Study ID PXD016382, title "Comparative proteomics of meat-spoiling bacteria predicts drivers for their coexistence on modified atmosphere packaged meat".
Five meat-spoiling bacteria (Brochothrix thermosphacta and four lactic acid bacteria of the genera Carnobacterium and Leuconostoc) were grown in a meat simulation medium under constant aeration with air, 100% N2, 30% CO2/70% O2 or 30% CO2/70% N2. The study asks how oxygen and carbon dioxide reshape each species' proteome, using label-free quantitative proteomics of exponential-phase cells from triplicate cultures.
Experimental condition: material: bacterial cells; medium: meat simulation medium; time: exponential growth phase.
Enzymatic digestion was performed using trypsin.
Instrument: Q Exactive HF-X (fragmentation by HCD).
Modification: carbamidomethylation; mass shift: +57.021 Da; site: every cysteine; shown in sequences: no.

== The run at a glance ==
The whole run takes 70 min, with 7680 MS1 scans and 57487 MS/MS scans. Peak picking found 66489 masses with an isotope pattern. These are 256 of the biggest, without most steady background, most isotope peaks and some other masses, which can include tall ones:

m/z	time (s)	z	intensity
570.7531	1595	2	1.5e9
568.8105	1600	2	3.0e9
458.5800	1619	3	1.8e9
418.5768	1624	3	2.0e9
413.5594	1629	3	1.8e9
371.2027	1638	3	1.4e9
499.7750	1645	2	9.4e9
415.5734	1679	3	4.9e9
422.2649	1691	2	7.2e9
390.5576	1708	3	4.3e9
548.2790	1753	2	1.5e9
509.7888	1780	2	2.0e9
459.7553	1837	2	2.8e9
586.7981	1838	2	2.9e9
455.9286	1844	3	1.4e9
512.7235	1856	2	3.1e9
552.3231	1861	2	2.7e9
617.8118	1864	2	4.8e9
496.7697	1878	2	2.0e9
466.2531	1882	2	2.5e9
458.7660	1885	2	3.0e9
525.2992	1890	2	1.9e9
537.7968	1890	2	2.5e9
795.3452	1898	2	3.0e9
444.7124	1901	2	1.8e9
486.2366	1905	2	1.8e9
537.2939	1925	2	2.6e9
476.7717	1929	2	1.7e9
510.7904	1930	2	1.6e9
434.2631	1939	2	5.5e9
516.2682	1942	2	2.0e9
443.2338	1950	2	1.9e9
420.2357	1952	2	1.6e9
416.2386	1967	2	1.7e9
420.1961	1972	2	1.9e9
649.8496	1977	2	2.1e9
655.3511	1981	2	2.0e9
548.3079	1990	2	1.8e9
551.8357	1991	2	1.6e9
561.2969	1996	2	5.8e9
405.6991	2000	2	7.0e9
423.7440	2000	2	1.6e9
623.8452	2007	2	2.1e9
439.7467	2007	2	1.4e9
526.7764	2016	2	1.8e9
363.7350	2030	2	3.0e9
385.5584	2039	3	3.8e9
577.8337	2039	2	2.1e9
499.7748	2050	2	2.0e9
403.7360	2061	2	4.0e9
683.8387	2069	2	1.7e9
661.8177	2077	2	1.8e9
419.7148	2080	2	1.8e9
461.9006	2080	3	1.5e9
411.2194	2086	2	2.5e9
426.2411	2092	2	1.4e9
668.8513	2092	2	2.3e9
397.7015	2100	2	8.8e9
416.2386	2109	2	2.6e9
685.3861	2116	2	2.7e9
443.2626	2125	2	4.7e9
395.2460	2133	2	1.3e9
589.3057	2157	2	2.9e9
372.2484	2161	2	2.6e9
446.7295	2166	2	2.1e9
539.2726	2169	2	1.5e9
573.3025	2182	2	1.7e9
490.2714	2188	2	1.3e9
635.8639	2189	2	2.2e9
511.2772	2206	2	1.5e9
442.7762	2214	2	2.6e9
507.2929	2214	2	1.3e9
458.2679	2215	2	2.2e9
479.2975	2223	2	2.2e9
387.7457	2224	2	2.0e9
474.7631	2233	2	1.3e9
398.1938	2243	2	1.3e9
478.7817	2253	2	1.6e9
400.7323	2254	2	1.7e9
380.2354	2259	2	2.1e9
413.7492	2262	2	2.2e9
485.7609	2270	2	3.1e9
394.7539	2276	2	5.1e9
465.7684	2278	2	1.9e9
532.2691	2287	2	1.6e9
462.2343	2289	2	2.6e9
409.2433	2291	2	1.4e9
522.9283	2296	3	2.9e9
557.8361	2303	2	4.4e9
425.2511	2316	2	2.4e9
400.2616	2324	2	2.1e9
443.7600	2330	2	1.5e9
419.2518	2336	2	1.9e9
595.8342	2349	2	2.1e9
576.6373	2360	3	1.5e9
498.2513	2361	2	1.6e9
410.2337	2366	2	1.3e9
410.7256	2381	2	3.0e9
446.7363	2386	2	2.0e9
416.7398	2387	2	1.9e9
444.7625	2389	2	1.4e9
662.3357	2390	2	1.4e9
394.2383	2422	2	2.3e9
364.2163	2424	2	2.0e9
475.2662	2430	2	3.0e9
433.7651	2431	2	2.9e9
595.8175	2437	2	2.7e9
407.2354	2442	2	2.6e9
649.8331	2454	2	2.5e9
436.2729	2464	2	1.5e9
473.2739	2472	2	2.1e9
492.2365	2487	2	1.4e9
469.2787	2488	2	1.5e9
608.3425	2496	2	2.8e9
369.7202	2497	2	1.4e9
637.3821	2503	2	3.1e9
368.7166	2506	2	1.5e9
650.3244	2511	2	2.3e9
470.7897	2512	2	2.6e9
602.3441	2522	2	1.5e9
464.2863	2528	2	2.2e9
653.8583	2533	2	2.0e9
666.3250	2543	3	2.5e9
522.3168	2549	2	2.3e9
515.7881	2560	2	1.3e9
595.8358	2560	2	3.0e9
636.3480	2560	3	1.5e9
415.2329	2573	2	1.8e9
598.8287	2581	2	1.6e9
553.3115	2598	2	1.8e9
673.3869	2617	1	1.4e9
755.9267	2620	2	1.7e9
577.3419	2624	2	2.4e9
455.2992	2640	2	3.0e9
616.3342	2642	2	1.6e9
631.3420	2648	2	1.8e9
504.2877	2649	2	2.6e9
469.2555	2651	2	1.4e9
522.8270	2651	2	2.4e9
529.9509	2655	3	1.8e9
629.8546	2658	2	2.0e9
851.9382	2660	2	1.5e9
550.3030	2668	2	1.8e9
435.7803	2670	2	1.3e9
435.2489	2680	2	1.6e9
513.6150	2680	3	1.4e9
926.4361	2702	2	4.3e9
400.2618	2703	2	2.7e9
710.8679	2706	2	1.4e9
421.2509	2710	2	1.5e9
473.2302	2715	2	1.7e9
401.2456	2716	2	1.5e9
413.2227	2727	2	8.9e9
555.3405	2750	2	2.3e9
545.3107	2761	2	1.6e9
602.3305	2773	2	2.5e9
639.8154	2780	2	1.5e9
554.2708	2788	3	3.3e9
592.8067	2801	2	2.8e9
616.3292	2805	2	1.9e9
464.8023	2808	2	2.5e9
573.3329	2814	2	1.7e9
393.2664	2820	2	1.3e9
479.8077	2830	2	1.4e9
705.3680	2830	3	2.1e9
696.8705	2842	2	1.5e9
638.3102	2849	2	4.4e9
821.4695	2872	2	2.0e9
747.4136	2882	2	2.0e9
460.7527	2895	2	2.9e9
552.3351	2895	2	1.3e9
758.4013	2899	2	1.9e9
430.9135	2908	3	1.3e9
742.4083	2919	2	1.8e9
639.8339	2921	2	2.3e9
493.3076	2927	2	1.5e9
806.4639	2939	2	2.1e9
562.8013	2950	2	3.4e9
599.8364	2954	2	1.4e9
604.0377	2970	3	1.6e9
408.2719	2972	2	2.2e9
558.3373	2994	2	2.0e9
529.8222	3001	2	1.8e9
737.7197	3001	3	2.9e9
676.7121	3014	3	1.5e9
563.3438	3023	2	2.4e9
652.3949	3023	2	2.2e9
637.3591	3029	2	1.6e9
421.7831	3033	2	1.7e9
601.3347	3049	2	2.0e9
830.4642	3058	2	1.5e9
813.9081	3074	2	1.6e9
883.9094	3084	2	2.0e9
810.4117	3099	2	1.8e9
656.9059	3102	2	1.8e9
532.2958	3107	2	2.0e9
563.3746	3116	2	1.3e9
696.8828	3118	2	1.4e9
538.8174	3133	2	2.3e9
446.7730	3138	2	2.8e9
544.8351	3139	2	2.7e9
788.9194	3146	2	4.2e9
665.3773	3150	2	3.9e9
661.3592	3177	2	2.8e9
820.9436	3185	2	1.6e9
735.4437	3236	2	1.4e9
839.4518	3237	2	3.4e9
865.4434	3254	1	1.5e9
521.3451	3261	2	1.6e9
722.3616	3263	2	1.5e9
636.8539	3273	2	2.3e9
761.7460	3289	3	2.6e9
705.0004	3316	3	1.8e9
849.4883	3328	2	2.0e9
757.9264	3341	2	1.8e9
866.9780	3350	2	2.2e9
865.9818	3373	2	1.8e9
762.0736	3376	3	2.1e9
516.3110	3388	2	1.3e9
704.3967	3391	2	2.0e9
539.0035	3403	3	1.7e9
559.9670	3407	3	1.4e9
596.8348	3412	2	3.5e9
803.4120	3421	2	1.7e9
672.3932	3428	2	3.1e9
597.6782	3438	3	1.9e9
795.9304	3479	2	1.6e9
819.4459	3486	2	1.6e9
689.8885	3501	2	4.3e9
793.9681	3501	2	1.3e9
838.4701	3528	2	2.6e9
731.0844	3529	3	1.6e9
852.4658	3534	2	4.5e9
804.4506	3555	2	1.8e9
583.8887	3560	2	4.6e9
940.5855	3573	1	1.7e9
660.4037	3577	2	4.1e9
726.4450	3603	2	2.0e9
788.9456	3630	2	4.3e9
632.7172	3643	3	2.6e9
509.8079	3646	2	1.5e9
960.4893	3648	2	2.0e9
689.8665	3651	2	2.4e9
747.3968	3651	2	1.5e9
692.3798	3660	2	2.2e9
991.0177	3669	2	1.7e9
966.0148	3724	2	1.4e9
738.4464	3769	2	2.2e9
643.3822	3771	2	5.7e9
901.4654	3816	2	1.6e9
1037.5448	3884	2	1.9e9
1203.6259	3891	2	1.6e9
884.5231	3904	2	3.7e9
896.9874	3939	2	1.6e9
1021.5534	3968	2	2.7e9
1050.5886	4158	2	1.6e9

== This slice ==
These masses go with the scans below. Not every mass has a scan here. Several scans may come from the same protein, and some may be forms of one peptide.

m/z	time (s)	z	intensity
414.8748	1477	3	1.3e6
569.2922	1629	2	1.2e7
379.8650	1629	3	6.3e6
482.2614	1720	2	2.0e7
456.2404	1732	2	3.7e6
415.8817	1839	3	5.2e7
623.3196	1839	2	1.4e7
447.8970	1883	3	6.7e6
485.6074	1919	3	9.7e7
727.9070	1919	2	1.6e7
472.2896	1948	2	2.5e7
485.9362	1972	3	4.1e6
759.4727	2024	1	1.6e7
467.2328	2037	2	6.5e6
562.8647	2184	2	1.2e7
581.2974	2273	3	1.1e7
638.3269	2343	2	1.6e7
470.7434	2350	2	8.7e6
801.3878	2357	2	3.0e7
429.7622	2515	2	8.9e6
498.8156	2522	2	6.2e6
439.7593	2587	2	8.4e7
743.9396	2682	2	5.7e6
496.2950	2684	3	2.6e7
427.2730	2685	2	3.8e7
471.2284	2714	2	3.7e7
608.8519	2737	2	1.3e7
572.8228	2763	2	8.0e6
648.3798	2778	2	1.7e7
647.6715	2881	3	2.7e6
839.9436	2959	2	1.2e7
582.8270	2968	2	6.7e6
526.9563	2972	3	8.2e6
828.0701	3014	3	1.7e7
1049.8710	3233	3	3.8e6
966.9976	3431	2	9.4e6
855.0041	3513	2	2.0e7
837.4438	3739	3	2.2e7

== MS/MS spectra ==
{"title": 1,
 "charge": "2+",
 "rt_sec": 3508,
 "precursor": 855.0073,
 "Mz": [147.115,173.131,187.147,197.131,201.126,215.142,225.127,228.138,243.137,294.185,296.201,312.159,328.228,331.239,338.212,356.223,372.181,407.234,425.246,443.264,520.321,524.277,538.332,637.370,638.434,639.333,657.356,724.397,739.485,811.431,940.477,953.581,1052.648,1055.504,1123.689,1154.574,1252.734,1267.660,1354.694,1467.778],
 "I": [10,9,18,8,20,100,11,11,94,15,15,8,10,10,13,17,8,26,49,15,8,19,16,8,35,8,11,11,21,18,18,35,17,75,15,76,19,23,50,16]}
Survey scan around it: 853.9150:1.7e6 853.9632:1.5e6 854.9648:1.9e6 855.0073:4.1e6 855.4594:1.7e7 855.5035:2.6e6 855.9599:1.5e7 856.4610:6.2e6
Assigned peaks:
- y(1), 147.115
- y(3), 331.239
- y(6), 638.434
- y(7), 739.485
- y(9), 953.581
- y(10), 1052.648
- y(11), 1123.689
- y(12), 1252.734
- b(2), 215.142
- b(3), 328.228
- b(6), 657.356
- b(2)-H2O, 197.131
- a(2), 187.147
- internal LEE, 372.181
Rank 1: TLLEEAVVDTPPIALK, 0.99
From: DNA mismatch repair protein MutS (mutS, A0A1D2LYB1)
Apparently also in the isolation window: EIISLVDESSLTEFK, charge 2, m/z 855.46; its peaks: b(2) 243.137, y(2) 294.185, b(3) 356.223, y(4) 524.277, y(6) 724.397, y(7) 811.431, y(8) 940.477, y(9) 1055.504, y(10) 1154.574, y(11) 1267.660, y(12) 1354.694, y(13) 1467.778

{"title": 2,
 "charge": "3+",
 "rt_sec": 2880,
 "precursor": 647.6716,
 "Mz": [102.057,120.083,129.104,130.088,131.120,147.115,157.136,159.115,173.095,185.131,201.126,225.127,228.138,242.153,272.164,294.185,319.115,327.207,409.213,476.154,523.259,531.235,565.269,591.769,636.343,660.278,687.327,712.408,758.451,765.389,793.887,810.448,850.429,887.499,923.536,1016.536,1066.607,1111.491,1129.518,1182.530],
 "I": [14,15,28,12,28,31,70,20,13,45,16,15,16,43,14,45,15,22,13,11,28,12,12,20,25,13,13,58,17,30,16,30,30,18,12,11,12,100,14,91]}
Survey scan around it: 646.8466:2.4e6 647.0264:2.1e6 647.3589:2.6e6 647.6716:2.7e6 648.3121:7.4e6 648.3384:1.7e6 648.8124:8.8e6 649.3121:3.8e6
Assigned peaks:
- y(1), 147.115
- y(10), 1129.518
- y(10)^2, 565.269
- y(12)^2, 687.327
- y(14)^2, 793.887
- y(15)^2, 850.429
- b(2), 242.153
- y(1)-H2O, 129.104
- y(1)-NH3, 130.088
- y(2)-NH3, 201.126
- b(2)-NH3, 225.127
- internal LNV, 327.207
Rank 1: LQLNVMISHNDALNCAK, 0.90
From: DNA mismatch repair protein MutS (mutS, A0A1D2LYB1)

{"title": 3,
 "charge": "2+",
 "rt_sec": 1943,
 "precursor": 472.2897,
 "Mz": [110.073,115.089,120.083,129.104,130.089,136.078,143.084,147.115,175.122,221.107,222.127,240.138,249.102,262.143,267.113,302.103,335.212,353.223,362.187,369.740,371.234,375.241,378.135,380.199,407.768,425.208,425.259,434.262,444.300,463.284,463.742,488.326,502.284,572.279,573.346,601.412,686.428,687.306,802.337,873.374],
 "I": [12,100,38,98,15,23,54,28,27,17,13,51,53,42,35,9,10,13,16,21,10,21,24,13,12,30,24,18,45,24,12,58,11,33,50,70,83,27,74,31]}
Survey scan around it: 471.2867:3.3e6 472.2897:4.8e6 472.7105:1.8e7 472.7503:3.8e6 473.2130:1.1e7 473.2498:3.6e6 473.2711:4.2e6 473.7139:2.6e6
Assigned peaks:
- y(1), 175.122
- y(4), 444.300
- y(5), 573.346
- y(6), 686.428
- y(7)^2, 407.768
- b(3), 371.234
- b(2)-H2O, 240.138
- b(3)-H2O, 353.223
- precursor-H2O^2, 463.284
Rank 1: EKLEGIVR, 0.99
From: Endonuclease MutS2 (mutSB, A0A1D2L830)
Apparently also in the isolation window: AADDFYDK, charge 2, m/z 472.71; its peaks: b(2) 143.084, y(1) 147.115, y(2) 262.143, y(3) 425.208, y(4) 572.279, y(5) 687.306, y(6) 802.337, y(7) 873.374

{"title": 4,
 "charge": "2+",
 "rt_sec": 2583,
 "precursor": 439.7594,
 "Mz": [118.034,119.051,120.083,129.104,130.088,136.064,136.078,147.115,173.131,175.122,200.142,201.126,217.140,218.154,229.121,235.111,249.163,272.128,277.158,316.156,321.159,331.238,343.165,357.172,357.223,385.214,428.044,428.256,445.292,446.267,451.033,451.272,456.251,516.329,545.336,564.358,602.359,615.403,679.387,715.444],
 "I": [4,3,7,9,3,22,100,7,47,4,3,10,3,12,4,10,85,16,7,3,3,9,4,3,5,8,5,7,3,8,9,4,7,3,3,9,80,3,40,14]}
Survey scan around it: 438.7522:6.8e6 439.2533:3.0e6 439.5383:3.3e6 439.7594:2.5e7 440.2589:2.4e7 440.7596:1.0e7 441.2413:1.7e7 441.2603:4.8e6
Assigned peaks:
- y(1), 147.115
- y(2), 218.154
- y(3), 331.238
- y(4), 446.267
- y(5), 545.336
- y(6), 602.359
- y(7), 715.444
- b(2), 277.158
- y(1)-H2O, 129.104
- y(1)-NH3, 130.088
- y(2)-H2O, 200.142
- y(2)-NH3, 201.126
- y(4)-H2O, 428.256
- a(2), 249.163
- internal DL, 229.121
- internal GVD, 272.128
- internal IGVD, 385.214
- Imm-Y, 136.078
Rank 1: YIGVDLAK, 0.99
From: D-alanyl-D-alanine carboxypeptidase lipoprotein (ldcB, A0A2X0QBS9)
Apparently also in the isolation window: TVDLIYR, charge 2, m/z 440.26; its peaks: y(1) 175.122, b(3) 316.156, y(3) 451.272, y(4) 564.358, y(5) 679.387

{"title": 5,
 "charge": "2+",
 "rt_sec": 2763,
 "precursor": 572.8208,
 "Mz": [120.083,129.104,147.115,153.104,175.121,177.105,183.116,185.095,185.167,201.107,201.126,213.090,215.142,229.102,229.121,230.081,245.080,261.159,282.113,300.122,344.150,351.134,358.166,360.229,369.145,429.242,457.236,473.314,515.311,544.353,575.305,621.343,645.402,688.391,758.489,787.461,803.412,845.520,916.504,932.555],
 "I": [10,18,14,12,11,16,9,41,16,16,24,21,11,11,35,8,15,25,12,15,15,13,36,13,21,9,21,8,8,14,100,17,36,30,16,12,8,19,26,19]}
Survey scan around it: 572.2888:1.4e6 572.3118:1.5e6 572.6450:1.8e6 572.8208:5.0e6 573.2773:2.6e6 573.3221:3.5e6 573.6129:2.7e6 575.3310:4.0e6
Assigned peaks:
- y(1), 147.115
- y(2), 261.159
- y(3), 360.229
- y(4), 473.314
- y(5), 544.353
- y(6), 645.402
- y(7), 758.489
- y(8), 845.520
- y(9), 932.555
- y(10)^2, 515.311
- b(2), 213.090
- b(3), 300.122
- y(1)-H2O, 129.104
- b(3)-H2O, 282.113
- b(4)-H2O, 369.145
- a(2), 185.095
Rank 1: DPSSITALVNK, 0.99
From: D-alanyl-D-alanine carboxypeptidase lipoprotein (ldcB, A0A2X0QBS9)
Apparently also in the isolation window: LDEVIPMATR, charge 2, m/z 572.81; its peaks: y(1) 175.121, b(2) 229.121, b(3) 358.166, b(4) 457.236, y(5) 575.305, y(6) 688.391, y(7) 787.461, y(8) 916.504

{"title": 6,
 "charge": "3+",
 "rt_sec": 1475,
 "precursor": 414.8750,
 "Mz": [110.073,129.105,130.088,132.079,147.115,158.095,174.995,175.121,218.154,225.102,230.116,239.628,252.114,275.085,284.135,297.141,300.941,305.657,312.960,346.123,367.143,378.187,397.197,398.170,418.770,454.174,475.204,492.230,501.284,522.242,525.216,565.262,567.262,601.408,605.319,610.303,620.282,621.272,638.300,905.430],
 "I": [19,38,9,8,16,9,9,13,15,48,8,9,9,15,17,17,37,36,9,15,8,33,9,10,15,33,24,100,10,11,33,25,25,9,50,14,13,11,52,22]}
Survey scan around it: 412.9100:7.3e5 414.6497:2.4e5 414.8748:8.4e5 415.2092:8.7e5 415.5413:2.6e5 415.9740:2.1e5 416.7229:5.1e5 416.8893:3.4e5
Assigned peaks:
- y(1), 147.115
- y(2), 218.154
- y(3), 378.187
- y(4), 492.230
- y(5), 605.319
- y(8), 905.430
- y(10)^2, 565.262
- b(5), 567.262
- b(5)^2, 284.135
- b(6), 638.300
- y(1)-H2O, 129.105
- y(1)-NH3, 130.088
- y(4)-NH3, 475.204
- b(6)-NH3, 621.272
- a(6), 610.303
- internal SH, 225.102
- internal HN, 252.114
- internal NC, 275.085
- internal NCA, 346.123
- internal HND, 367.143
- internal SHND, 454.174
- Imm-H, 110.073
Rank 1: ISHNDALNCAK, 0.99
From: DNA mismatch repair protein MutS (mutS, A0A1D2LYB1)

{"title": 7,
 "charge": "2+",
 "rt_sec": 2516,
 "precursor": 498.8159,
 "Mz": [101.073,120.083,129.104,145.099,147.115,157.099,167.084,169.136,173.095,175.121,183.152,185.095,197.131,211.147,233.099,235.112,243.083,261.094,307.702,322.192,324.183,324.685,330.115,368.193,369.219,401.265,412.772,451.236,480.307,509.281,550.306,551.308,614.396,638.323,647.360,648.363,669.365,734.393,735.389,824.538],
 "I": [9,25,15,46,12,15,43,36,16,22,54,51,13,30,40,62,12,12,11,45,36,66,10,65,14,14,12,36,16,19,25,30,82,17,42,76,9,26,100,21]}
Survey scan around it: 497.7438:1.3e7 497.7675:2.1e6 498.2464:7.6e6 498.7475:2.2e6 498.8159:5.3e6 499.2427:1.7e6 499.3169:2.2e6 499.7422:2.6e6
Assigned peaks:
- y(1), 147.115
- y(6), 614.396
- y(6)^2, 307.702
- y(8), 824.538
- y(8)^2, 412.772
- b(2), 173.095
- y(1)-H2O, 129.104
- a(2), 145.099
Rank 1: TAPLPTVAVK, 0.90
From: DNA mismatch repair protein MutS (mutS, A0A1D2LYB1)
Apparently also in the isolation window: EMSPVEFR, charge 2, m/z 497.74; its peaks: y(1) 175.121, b(2) 261.094, y(2) 322.192, y(3) 451.236, y(4) 550.306, y(5) 647.360, y(6) 734.393

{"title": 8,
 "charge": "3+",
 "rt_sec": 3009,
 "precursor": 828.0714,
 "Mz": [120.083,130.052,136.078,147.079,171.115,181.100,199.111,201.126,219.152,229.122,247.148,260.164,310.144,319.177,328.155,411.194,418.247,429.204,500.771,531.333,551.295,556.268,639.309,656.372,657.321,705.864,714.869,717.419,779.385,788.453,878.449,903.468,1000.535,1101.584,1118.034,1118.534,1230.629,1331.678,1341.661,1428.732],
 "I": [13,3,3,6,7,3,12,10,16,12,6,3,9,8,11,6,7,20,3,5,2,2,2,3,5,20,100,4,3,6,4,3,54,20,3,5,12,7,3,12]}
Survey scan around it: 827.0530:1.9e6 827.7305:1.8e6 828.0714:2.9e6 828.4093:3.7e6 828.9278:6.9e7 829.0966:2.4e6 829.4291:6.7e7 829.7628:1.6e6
Assigned peaks:
- y(1), 147.079
- y(2), 260.164
- y(6), 656.372
- y(19)^2, 1118.534
- b(2), 247.148
- y(1)-NH3, 130.052
- a(2), 219.152
- Imm-F, 120.083
- Imm-Y, 136.078
Rank 1: VFD[Methyl]SNLTYEEYADKHPEGILQ, 0.15; alternatively VFDSNLTYEEYAD[Methyl]KHPEGILQ, 0.15
The peaks do not settle the modification site.
From: D-alanyl-D-alanine carboxypeptidase lipoprotein (ldcB, A0A2X0QBS9), if the peptide is right

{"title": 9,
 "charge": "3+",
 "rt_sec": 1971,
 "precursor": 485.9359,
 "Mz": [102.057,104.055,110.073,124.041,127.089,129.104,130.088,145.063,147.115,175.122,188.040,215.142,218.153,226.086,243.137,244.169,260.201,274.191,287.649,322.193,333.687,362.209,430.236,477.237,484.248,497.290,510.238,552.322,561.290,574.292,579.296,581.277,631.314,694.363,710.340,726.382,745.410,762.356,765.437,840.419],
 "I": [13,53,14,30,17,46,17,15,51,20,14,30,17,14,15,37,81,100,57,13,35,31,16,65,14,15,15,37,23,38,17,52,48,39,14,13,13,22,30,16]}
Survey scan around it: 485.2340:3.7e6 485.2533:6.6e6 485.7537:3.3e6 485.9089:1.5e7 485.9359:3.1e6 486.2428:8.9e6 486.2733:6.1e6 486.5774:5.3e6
Assigned peaks:
- y(1), 147.115
- y(2), 218.153
- y(4), 430.236
- b(2), 243.137
- y(1)-NH3, 130.088
- y(7)-H2O, 726.382
- a(2), 215.142
Rank 1: LEQLVEEGKPN[Deamidated]AK, 0.45
From: Putative magnesium efflux pump (yhdP, A0A2X0RRQ0), if the peptide is right

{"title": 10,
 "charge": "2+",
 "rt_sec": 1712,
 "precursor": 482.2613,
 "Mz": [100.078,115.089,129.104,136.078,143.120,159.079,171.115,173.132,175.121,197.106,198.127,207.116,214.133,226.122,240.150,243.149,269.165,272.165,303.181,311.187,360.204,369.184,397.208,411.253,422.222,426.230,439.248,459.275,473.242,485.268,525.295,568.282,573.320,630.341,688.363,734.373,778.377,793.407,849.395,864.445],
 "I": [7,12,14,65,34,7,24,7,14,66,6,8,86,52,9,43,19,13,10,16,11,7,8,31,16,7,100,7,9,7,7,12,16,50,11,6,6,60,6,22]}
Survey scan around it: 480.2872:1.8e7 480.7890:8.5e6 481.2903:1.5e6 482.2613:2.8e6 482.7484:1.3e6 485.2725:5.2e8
Assigned peaks:
- y(1), 175.121
- y(3), 360.204
- y(4), 459.275
- y(5), 573.320
- y(6), 630.341
- y(7), 793.407
- y(7)^2, 397.208
- y(8), 864.445
- b(2), 171.115
- a(2), 143.120
- Imm-Y, 136.078
Rank 1: VAYGNVNAR, 0.99
From: DNA mismatch repair protein MutS (mutS, A0A1D2LYB1)

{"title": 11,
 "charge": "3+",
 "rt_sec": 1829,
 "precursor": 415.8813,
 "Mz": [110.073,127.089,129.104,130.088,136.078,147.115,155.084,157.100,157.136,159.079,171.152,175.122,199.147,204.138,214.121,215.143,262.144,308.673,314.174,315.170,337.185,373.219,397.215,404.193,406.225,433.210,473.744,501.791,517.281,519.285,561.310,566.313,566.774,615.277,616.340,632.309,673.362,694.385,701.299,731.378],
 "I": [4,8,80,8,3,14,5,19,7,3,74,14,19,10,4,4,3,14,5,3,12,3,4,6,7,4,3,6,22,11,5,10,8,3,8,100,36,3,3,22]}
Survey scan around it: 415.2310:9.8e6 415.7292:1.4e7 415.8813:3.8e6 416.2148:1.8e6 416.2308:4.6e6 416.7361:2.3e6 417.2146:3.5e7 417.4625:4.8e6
Assigned peaks:
- y(1), 147.115
- y(2), 204.138
- y(6), 694.385
- y(8)^2, 473.744
- y(10)^2, 566.774
- y(1)-H2O, 129.104
- y(1)-NH3, 130.088
- y(3)-H2O, 315.170
- a(2), 157.136
- Imm-H, 110.073
- Imm-Y, 136.078
Rank 1: IADDHYVVEGK, 0.90
From: Putative magnesium efflux pump (yhdP, A0A2X0RRQ0)

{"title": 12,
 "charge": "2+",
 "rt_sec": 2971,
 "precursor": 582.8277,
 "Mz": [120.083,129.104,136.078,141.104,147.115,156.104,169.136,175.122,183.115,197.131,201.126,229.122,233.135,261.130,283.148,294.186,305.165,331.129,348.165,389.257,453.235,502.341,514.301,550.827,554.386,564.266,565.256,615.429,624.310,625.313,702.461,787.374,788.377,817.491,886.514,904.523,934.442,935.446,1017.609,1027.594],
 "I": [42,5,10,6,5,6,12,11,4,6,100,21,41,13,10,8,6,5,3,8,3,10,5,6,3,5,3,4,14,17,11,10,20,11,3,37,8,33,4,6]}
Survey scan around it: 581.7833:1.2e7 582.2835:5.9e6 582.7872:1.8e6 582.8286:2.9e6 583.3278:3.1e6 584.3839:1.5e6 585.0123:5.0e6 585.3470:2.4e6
Assigned peaks:
- y(1), 175.122
- y(3), 389.257
- y(4), 502.341
- y(5), 615.429
- y(6), 702.461
- y(7), 817.491
- y(8), 904.523
- y(9), 1017.609
- b(2), 261.130
- b(3), 348.165
- y(8)-H2O, 886.514
- b(2)-CH4SO, 197.131
- a(2), 233.135
- precursor-CH4SO^2, 550.827
Rank 1: M[Oxidation]LSDSIITIR, 0.99
From: Endonuclease MutS2 (mutSB, A0A1D2L830)

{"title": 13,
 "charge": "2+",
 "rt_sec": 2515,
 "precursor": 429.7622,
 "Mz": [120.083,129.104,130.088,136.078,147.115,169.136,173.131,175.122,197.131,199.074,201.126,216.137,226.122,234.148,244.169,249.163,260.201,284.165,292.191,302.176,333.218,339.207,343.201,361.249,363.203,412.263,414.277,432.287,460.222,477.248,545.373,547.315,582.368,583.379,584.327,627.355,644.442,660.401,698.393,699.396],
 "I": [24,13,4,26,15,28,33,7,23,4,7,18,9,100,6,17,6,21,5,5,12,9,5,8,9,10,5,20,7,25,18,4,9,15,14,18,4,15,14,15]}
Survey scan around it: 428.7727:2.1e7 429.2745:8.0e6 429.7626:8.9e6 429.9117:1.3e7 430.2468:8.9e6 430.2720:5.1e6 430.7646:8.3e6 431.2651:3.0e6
Assigned peaks:
- y(1), 147.115
- y(2), 234.148
- y(3), 333.218
- b(2), 284.165
- b(3), 412.263
- y(1)-H2O, 129.104
- y(1)-NH3, 130.088
- y(2)-H2O, 216.137
Rank 1: [Acetyl]-QIKNVSK, 0.60
From: ATP-binding cassette domain-containing protein (RAK27_16220, A0AAW9K7L3, Carnobacterium maltaromaticum), if the peptide is right

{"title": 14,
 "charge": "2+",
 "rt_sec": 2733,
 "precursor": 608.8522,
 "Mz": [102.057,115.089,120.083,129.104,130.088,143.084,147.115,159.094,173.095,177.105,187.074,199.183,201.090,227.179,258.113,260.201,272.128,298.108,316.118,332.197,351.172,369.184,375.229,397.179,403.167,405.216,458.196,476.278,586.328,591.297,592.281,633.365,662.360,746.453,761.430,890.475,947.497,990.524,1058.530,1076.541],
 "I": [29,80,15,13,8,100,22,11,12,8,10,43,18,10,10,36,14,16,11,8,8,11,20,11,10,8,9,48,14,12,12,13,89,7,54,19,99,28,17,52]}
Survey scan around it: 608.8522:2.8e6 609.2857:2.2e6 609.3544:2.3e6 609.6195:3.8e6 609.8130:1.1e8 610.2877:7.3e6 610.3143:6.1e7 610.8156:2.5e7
Assigned peaks:
- y(1), 147.115
- y(3), 332.197
- y(6), 633.365
- y(7), 746.453
- y(9), 990.524
- b(2), 227.179
- y(1)-H2O, 129.104
- y(1)-NH3, 130.088
- a(2), 199.183
- Imm-E, 102.057
Rank 1: LIDELSTINAK, 0.90
From: DNA mismatch repair protein MutS (mutS, A0A1D2LYB1)
Apparently also in the isolation window: AAEGEVWTDLK, charge 2, m/z 609.81; its peaks: b(2) 143.084, y(2) 260.201, b(3) 272.128, y(3) 375.229, b(5) 458.196, y(4) 476.278, y(5) 662.360, y(6) 761.430, y(7) 890.475, y(8) 947.497, y(9) 1076.541

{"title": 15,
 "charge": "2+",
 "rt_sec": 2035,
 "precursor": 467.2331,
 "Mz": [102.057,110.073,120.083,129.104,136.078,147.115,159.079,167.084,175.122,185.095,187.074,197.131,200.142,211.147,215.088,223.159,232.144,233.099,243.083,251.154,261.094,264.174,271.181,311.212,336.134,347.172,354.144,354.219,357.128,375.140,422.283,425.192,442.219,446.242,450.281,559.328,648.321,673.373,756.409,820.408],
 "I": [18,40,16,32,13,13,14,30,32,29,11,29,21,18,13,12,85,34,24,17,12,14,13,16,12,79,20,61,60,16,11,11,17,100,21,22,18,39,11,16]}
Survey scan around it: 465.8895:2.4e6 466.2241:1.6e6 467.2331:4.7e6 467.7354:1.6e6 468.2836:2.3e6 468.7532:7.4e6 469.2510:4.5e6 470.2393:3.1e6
Assigned peaks:
- y(1), 175.122
- y(2), 232.144
- y(3), 347.172
- y(4), 446.242
- y(5), 559.328
- y(6), 673.373
- b(2), 261.094
- b(3), 375.140
- b(2)-H2O, 243.083
- b(3)-H2O, 357.128
- a(1), 102.057
- a(2), 233.099
Rank 1: EMNIVN[Deamidated]GR, 0.99
From: DNA mismatch repair protein MutS (mutS, A0A1D2LYB1)

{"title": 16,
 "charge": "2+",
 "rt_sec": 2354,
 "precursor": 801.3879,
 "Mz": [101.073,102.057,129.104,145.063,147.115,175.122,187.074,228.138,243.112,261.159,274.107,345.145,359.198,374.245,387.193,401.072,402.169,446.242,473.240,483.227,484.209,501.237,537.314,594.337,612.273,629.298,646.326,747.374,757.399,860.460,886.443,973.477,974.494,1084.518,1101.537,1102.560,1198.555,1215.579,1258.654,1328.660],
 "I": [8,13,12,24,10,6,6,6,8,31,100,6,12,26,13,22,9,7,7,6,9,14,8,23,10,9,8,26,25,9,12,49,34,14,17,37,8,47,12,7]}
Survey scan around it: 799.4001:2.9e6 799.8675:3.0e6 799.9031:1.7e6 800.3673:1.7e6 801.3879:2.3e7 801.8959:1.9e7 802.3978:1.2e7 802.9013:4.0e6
Assigned peaks:
- y(1), 147.115
- y(2), 261.159
- y(3), 374.245
- y(4), 537.314
- y(5), 594.337
- y(6), 757.399
- y(7), 886.443
- y(8), 973.477
- y(9), 1101.537
- y(10), 1215.579
- y(11), 1328.660
- b(2), 145.063
- b(3), 274.107
- b(4), 387.193
- b(5), 501.237
- b(6), 629.298
- y(1)-H2O, 129.104
- y(9)-NH3, 1084.518
- y(10)-NH3, 1198.555
- b(5)-H2O, 483.227
- b(5)-NH3, 484.209
- b(6)-NH3, 612.273
- a(4), 359.198
- a(5), 473.240
- internal GE, 187.074
- internal IN, 228.138
- internal NQ, 243.112
- Imm-Q, 101.073
- Imm-E, 102.057
Rank 1: SGEINQSEYGYLNK, 0.99
From: Putative magnesium efflux pump (yhdP, A0A2X0RRQ0)
Apparently also in the isolation window: TDQGVQNLTAEAAER, charge 2, m/z 801.90; its peaks: y(1) 175.122, b(3) 345.145, b(4) 402.169, y(4) 446.242, y(6) 646.326, y(7) 747.374, y(8) 860.460, y(10) 1102.560, y(12) 1258.654

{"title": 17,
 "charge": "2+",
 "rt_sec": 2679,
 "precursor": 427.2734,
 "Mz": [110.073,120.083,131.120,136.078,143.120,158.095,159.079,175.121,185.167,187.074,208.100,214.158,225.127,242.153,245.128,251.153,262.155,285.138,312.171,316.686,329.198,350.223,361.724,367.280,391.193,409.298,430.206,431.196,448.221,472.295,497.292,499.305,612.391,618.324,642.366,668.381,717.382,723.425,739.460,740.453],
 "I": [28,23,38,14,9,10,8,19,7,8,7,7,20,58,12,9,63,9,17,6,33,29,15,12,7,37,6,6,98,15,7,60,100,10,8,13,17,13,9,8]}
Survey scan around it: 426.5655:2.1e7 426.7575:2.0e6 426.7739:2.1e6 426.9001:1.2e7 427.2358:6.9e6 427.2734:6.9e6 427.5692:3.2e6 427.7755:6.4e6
Assigned peaks:
- y(1), 175.121
- y(3), 329.198
- y(5), 499.305
- y(6), 612.391
- y(7), 740.453
- b(2), 242.153
- y(1)-NH3, 158.095
- y(3)-NH3, 312.171
- y(7)-NH3, 723.425
- b(2)-NH3, 225.127
- a(2), 214.158
Rank 1: LQIGIPGR, 0.99
From: Endonuclease MutS2 (mutSB, A0A1D2L830)
Apparently also in the isolation window: VLHFYGIGESR, charge 3, m/z 426.57; its peaks: y(2) 262.155, b(3) 350.223, y(4) 448.221, b(4) 497.292, b(6) 717.382

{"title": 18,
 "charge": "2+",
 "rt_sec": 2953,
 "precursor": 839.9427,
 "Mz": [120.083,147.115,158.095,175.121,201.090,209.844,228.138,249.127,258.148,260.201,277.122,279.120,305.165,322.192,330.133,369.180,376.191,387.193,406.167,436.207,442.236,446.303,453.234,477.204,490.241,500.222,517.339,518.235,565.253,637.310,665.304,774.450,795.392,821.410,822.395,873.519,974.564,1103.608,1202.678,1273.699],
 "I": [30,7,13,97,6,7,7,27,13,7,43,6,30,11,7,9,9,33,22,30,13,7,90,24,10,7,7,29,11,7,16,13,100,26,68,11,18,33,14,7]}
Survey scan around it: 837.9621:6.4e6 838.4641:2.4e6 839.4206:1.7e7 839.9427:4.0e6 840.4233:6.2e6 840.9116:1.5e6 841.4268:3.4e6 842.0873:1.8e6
Assigned peaks:
- y(1), 147.115
- y(2), 260.201
- y(4), 446.303
- y(5), 517.339
- y(7), 774.450
- y(8), 873.519
- y(9), 974.564
- y(10), 1103.608
- y(11), 1202.678
- b(2), 277.122
- b(3), 406.167
- b(4), 477.204
- a(2), 249.127
- internal ASV, 258.148
- internal EEA, 330.133
- internal EASV, 387.193
- Imm-F, 120.083
Rank 1: FEEAVETVQEASVLK, 0.99
From: Endonuclease MutS2 (mutSB, A0A1D2L830)

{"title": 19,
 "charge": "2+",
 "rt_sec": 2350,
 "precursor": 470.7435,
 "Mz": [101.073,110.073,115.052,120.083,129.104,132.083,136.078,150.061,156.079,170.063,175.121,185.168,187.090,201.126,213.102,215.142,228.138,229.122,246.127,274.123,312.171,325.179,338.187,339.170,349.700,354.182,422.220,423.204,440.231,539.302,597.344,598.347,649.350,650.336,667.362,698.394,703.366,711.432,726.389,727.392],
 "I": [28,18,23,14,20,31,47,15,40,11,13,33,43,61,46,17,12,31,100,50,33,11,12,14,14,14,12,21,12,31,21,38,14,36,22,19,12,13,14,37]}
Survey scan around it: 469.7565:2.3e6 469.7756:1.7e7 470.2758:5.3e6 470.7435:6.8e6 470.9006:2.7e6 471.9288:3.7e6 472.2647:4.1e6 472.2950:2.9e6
Assigned peaks:
- y(1), 156.079
- y(2), 213.102
- y(3), 312.171
- y(4), 440.231
- y(5), 539.302
- y(6), 667.362
- b(2), 274.123
- y(4)-H2O, 422.220
- y(4)-NH3, 423.204
- y(6)-NH3, 650.336
- a(2), 246.127
- Imm-Q, 101.073
- Imm-H, 110.073
Rank 1: SWQVQVGH, 0.99
From: Endonuclease MutS2 (mutSB, A0A1D2L830)

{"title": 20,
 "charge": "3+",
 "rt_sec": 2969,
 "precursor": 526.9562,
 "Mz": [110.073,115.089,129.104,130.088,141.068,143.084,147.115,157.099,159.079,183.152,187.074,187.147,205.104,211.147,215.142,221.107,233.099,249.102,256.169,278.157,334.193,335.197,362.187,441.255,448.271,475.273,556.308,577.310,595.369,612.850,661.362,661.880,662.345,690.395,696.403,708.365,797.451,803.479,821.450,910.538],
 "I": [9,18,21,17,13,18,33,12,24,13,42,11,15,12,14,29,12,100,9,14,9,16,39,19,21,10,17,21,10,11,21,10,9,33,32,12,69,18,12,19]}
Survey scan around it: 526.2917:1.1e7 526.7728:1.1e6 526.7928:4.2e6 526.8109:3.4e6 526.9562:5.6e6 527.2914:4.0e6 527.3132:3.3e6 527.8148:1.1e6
Assigned peaks:
- y(1), 147.115
- y(11)^2, 556.308
- y(12)^2, 612.850
- y(13)^3, 441.255
- b(2), 187.074
- y(1)-H2O, 129.104
- y(1)-NH3, 130.088
- a(2), 159.079
- Imm-H, 110.073
Rank 1: GEAPLAGIHDVGMALK, 0.90
From: Endonuclease MutS2 (mutSB, A0A1D2L830)

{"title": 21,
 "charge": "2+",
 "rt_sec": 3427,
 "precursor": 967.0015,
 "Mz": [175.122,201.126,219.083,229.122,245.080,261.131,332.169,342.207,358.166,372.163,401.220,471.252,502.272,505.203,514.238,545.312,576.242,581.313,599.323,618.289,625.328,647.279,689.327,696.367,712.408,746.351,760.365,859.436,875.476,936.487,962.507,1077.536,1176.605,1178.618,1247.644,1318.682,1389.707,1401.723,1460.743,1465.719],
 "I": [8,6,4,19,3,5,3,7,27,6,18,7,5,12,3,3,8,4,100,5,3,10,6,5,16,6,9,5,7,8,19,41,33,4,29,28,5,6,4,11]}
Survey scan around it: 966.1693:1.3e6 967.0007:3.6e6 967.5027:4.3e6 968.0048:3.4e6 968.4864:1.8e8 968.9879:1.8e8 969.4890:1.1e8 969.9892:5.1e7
Assigned peaks:
- y(1), 175.122
- y(4), 545.312
- y(12), 1389.707
- y(13), 1460.743
- b(2), 229.122
- b(3), 342.207
- b(7), 746.351
- a(2), 201.126
Rank 1: EVIMASDTDEALLEQLR, 0.90
From: DNA mismatch repair protein MutS (mutS, A0A1D2LYB1)

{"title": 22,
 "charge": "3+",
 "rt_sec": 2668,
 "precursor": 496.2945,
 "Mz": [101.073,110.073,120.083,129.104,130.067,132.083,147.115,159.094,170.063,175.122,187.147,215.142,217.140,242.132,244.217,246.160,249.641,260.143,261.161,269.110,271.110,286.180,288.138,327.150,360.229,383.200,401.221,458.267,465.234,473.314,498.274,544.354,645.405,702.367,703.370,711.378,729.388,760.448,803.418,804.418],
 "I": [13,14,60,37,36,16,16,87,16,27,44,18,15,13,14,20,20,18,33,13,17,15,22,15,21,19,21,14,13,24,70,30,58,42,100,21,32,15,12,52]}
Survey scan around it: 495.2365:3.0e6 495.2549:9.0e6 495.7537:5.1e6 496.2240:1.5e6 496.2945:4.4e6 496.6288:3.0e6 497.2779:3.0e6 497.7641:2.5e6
Relative to scan 5, the neutral mass is about 342.23 Da heavier. The peaks in common include that scan's y(1), y(2), y(3), y(4), y(5) and y(6).
Assigned peaks:
- y(1), 147.115
- y(2), 261.161
- y(3), 360.229
- y(4), 473.314
- y(5), 544.354
- y(6), 645.405
- b(2), 215.142
- b(4), 458.267
- b(7), 729.388
- y(1)-H2O, 129.104
- b(7)-H2O, 711.378
- a(2), 187.147
- internal ITA, 286.180
Rank 1: TLKDPSSITALVNK, 0.99
From: D-alanyl-D-alanine carboxypeptidase lipoprotein (ldcB, A0A2X0QBS9)
Apparently also in the isolation window: WTGFPPER, charge 2, m/z 495.25; its peaks: y(1) 175.122, b(2) 288.138, y(3) 401.221, y(4) 498.274, y(6) 702.367, y(7) 803.418

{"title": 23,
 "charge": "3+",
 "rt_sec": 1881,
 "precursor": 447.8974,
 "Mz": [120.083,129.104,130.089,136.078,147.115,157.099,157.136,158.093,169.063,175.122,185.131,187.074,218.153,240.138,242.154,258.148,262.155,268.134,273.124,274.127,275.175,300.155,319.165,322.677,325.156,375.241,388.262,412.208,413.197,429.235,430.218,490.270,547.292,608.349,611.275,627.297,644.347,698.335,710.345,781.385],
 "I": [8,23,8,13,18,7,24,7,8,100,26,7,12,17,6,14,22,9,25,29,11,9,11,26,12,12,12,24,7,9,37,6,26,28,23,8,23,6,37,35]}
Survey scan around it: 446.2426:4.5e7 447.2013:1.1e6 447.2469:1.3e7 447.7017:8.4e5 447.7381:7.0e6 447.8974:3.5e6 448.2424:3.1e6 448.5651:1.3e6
Assigned peaks:
- y(1), 175.122
- y(3), 375.241
- y(4), 490.270
- y(5), 547.292
- y(6), 644.347
- y(6)^2, 322.677
- b(5), 627.297
- b(6), 698.335
- y(1)-NH3, 158.093
- Imm-F, 120.083
Rank 1: VNHEFAPGDTVR, 0.99
From: Endonuclease MutS2 (mutSB, A0A1D2L830)

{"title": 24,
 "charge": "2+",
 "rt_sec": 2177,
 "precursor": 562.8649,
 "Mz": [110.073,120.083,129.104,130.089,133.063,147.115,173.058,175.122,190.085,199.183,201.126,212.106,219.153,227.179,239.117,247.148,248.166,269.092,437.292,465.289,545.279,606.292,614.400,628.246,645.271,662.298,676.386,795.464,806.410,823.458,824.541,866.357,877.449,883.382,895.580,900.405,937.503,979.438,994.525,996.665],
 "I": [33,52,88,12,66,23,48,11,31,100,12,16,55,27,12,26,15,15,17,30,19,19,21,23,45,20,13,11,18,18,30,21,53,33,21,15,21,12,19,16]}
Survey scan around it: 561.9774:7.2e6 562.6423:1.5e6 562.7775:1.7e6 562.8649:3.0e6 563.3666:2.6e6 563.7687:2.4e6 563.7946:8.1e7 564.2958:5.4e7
Assigned peaks:
- y(1), 147.115
- y(1)-NH3, 130.089
Rank 1: KTAPLPTVAVK, 0.60
From: DNA mismatch repair protein MutS (mutS, A0A1D2LYB1), if the peptide is right

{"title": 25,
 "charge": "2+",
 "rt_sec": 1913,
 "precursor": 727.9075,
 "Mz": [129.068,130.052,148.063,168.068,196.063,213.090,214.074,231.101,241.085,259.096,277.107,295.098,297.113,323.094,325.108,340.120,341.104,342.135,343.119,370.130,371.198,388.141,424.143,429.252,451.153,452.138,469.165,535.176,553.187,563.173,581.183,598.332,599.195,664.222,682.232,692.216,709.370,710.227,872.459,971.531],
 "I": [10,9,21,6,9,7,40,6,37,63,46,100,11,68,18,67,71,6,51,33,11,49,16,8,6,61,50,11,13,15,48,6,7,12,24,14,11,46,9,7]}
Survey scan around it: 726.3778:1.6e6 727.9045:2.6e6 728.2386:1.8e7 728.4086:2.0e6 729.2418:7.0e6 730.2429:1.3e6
Assigned peaks:
- y(4), 429.252
- y(8), 872.459
- y(9), 971.531
- b(3), 371.198
Rank 1: LEQLVEEGKPNAK, 0.90
From: Putative magnesium efflux pump (yhdP, A0A2X0RRQ0)

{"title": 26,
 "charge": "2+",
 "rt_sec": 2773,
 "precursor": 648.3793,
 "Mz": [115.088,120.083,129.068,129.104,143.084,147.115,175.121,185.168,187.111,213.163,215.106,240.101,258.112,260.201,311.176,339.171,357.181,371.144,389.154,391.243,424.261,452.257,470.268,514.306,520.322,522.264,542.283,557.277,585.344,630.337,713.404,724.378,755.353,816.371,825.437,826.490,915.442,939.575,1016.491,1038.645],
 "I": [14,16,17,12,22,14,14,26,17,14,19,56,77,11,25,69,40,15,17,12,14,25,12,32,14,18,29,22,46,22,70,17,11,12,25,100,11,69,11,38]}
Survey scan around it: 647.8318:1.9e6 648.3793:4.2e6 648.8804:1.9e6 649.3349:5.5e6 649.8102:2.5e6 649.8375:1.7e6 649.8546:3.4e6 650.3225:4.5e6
Assigned peaks:
- y(1), 175.121
- y(4), 514.306
- y(5), 585.344
- y(6), 713.404
- y(7), 826.490
- y(8), 939.575
- y(9), 1038.645
- b(2), 258.112
- b(3), 357.181
- b(4), 470.268
- b(2)-H2O, 240.101
- b(3)-H2O, 339.171
- b(4)-H2O, 452.257
- internal VI-CO, 185.168
- internal VI, 213.163
Rank 1: EQVIIQAPLER, 0.99
From: DNA mismatch repair protein MutS (mutS, A0A1D2LYB1)
Apparently also in the isolation window: IAPTVYMPYDK, charge 2, m/z 649.34; its peaks: y(1) 147.115, y(4) 522.264, y(6) 816.371, y(7) 915.442, y(8) 1016.491

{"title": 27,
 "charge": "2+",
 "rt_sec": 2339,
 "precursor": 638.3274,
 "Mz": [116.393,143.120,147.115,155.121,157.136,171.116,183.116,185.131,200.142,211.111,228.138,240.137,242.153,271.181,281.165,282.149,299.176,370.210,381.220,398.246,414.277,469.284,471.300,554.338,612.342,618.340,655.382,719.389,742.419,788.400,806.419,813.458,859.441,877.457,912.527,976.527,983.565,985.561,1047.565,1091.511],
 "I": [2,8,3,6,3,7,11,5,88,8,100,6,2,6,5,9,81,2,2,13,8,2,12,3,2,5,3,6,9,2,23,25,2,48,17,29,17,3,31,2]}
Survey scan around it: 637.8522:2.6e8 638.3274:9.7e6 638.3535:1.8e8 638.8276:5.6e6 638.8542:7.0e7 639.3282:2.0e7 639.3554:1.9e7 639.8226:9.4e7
Assigned peaks: no ion series assigned
Rank 1: no reliable match

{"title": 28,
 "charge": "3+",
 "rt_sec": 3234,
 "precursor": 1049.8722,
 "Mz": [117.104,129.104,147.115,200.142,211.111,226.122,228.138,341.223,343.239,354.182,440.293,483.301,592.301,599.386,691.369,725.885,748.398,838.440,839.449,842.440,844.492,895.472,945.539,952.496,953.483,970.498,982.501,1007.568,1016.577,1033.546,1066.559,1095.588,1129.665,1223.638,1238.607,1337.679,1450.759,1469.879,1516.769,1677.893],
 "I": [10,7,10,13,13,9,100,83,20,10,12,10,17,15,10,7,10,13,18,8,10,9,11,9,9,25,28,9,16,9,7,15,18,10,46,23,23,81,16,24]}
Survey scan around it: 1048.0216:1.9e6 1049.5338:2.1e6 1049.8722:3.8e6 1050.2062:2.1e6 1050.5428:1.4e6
Assigned peaks:
- y(1), 147.115
- y(3), 343.239
- y(6), 748.398
- y(7), 895.472
- y(8), 982.501
- y(9), 1095.588
- y(10), 1223.638
- b(7), 842.440
- b(8), 970.498
- y(1)-H2O, 129.104
- b(2)-H2O, 211.111
Rank 1: EVVKEEQQPQQTLEEQQLSFFEEPVK isolated at M+1, 0.85
From: DNA mismatch repair protein MutS (mutS, A0A1D2LYB1)

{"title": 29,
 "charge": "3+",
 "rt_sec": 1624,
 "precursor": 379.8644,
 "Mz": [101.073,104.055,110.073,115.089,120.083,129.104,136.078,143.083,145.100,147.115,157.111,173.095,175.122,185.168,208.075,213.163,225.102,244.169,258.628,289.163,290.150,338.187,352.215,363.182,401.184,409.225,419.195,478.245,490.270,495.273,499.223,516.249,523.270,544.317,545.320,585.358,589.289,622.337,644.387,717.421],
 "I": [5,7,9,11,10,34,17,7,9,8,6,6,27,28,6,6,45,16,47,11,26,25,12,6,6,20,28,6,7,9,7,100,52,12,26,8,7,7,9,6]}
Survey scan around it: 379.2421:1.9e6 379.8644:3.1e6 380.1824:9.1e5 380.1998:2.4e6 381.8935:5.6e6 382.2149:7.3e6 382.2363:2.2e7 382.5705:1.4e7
Assigned peaks:
- y(1), 175.122
- y(2), 290.150
- y(3), 419.195
- y(4), 516.249
- y(4)^2, 258.628
- b(2), 225.102
- b(3), 338.187
- b(4), 409.225
- b(5), 523.270
- b(6), 622.337
- y(1)-H2O, 157.111
- y(3)-H2O, 401.184
- y(4)-NH3, 499.223
- a(5), 495.273
- Imm-H, 110.073
Rank 1: SHLANVPEDR, 0.99
From: DNA mismatch repair protein MutS (mutS, A0A1D2LYB1)

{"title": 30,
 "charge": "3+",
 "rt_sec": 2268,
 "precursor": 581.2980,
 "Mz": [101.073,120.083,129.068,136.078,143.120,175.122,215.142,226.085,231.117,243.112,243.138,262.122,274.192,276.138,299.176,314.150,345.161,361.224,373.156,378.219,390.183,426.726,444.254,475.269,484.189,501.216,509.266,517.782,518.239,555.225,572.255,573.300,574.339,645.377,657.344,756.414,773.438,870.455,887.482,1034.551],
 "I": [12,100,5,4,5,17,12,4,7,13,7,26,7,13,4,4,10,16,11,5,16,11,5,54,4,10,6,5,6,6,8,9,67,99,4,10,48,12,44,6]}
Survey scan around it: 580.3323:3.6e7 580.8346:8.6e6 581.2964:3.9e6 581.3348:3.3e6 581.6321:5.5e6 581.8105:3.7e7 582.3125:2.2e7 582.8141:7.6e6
Assigned peaks:
- y(1), 175.122
- y(10)^2, 573.300
- y(12)^2, 657.344
- b(2), 243.138
- a(2), 215.142
- Imm-Y, 136.078
Rank 1: IEEGPADQSYGIHVAR, 0.90
From: DNA mismatch repair protein MutS (mutS, A0A1D2LYB1)

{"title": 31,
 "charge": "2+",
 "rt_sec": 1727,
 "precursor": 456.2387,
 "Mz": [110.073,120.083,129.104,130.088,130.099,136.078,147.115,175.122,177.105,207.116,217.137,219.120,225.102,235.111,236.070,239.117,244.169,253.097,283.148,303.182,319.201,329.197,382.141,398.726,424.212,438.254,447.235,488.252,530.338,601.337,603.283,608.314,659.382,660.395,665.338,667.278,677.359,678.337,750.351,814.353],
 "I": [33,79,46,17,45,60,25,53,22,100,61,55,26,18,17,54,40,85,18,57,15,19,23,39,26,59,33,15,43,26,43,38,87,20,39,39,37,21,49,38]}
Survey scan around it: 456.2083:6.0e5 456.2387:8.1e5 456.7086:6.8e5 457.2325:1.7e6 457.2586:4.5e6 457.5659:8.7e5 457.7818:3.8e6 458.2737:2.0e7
Assigned peaks:
- y(1), 175.122
- y(4), 530.338
- y(5), 659.382
- y(6)^2, 398.726
- b(2), 253.097
- b(3), 382.141
- b(5), 608.314
- a(2), 225.102
- precursor-H2O^2, 447.235
- Imm-H, 110.073
Rank 1: DHELIER, 0.99
From: Endonuclease MutS2 (mutSB, A0A1D2L830)

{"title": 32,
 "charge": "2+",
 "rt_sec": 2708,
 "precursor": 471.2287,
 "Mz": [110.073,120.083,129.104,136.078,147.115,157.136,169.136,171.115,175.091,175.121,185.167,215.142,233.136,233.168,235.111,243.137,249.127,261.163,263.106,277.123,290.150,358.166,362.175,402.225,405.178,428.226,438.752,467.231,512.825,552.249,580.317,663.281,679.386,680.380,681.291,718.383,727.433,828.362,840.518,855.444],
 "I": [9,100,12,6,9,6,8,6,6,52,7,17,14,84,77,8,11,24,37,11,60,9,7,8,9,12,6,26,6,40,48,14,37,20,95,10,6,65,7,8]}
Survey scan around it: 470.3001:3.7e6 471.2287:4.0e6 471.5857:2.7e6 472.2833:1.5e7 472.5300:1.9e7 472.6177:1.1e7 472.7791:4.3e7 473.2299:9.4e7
Assigned peaks:
- y(1), 175.121
- y(2), 290.150
- y(3), 405.178
- y(4), 552.249
- y(5), 681.291
- y(6), 828.362
- b(2), 261.163
- y(5)-H2O, 663.281
- a(2), 233.168
- internal FD-CO, 235.111
- internal FE-CO, 249.127
- internal FD, 263.106
- internal FE, 277.123
- Imm-F, 120.083
Rank 1: IFEFDDR, 0.99
From: Putative magnesium efflux pump (yhdP, A0A2X0RRQ0)

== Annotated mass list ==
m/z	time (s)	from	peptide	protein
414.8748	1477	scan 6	ISHNDALNCAK	mutS
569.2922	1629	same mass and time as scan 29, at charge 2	SHLANVPEDR	mutS
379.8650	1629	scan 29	SHLANVPEDR	mutS
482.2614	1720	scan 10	VAYGNVNAR	mutS
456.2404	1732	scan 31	DHELIER	mutSB
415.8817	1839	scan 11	IADDHYVVEGK	yhdP
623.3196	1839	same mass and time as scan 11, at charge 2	IADDHYVVEGK	yhdP
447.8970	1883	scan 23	VNHEFAPGDTVR	mutSB
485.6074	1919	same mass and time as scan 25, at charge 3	LEQLVEEGKPNAK	yhdP
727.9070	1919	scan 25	LEQLVEEGKPNAK	yhdP
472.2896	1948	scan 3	EKLEGIVR	mutSB
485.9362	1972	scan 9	LEQLVEEGKPN[Deamidated]AK (only a guess)	yhdP, if the peptide is right
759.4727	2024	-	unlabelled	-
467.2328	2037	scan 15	EMNIVN[Deamidated]GR	mutS
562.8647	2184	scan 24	KTAPLPTVAVK (uncertain)	mutS, if the peptide is right
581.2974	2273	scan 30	IEEGPADQSYGIHVAR	mutS
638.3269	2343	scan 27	unlabelled	-
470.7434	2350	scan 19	SWQVQVGH	mutSB
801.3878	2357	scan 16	SGEINQSEYGYLNK	yhdP
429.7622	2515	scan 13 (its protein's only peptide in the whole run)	[Acetyl]-QIKNVSK (uncertain)	ATP-binding cassette domain-containing protein (A0AAW9K7L3), if the peptide is right (rests on one peptide)
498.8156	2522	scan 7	TAPLPTVAVK	mutS
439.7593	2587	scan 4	YIGVDLAK	ldcB
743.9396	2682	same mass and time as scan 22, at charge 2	TLKDPSSITALVNK	ldcB
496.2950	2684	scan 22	TLKDPSSITALVNK	ldcB
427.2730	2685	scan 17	LQIGIPGR	mutSB
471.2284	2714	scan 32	IFEFDDR	yhdP
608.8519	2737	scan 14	LIDELSTINAK	mutS
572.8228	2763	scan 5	DPSSITALVNK	ldcB
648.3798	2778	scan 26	EQVIIQAPLER	mutS
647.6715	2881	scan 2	LQLNVMISHNDALNCAK	mutS
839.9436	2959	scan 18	FEEAVETVQEASVLK	mutSB
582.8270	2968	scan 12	M[Oxidation]LSDSIITIR	mutSB
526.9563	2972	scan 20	GEAPLAGIHDVGMALK	mutSB
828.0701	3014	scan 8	VFD[Methyl]SNLTYEEYADKHPEGILQ (only a guess)	ldcB, if the peptide is right
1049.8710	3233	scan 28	EVVKEEQQPQQTLEEQQLSFFEEPVK isolated at M+1	mutS
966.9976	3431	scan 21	EVIMASDTDEALLEQLR	mutS
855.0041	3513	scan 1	TLLEEAVVDTPPIALK	mutS
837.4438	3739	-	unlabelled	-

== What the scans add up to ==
- Scans 1, 2, 6, 7, 10, 14, 15, 21, 26, 28, 29 and 30: 12 peptides of DNA mismatch repair protein MutS (mutS, A0A1D2LYB1). These scans cover residues 161-205, 345-353, 395-410, 470-479, 568-575, 754-769, 792-802 and 804-839 of its 882 residues. Scan 24 may belong here too.
- Scans 3, 12, 17, 18, 19, 20, 23 and 31: 8 peptides of Endonuclease MutS2 (mutSB, A0A1D2L830). These scans cover residues 61-76, 170-177, 184-193, 481-488, 537-551, 607-613, 636-647 and 665-672 of its 784 residues.
- Scans 4, 5 and 22: 3 peptides of D-alanyl-D-alanine carboxypeptidase lipoprotein (ldcB, A0A2X0QBS9). These scans cover residues 63-76 and 232-239 of its 261 residues. Scan 8 may belong here too.
- Scans 11, 16, 25 and 32: 4 peptides of Putative magnesium efflux pump (yhdP, A0A2X0RRQ0). These scans cover residues 33-45, 193-213 and 355-365 of its 440 residues. Scan 9 may belong here too.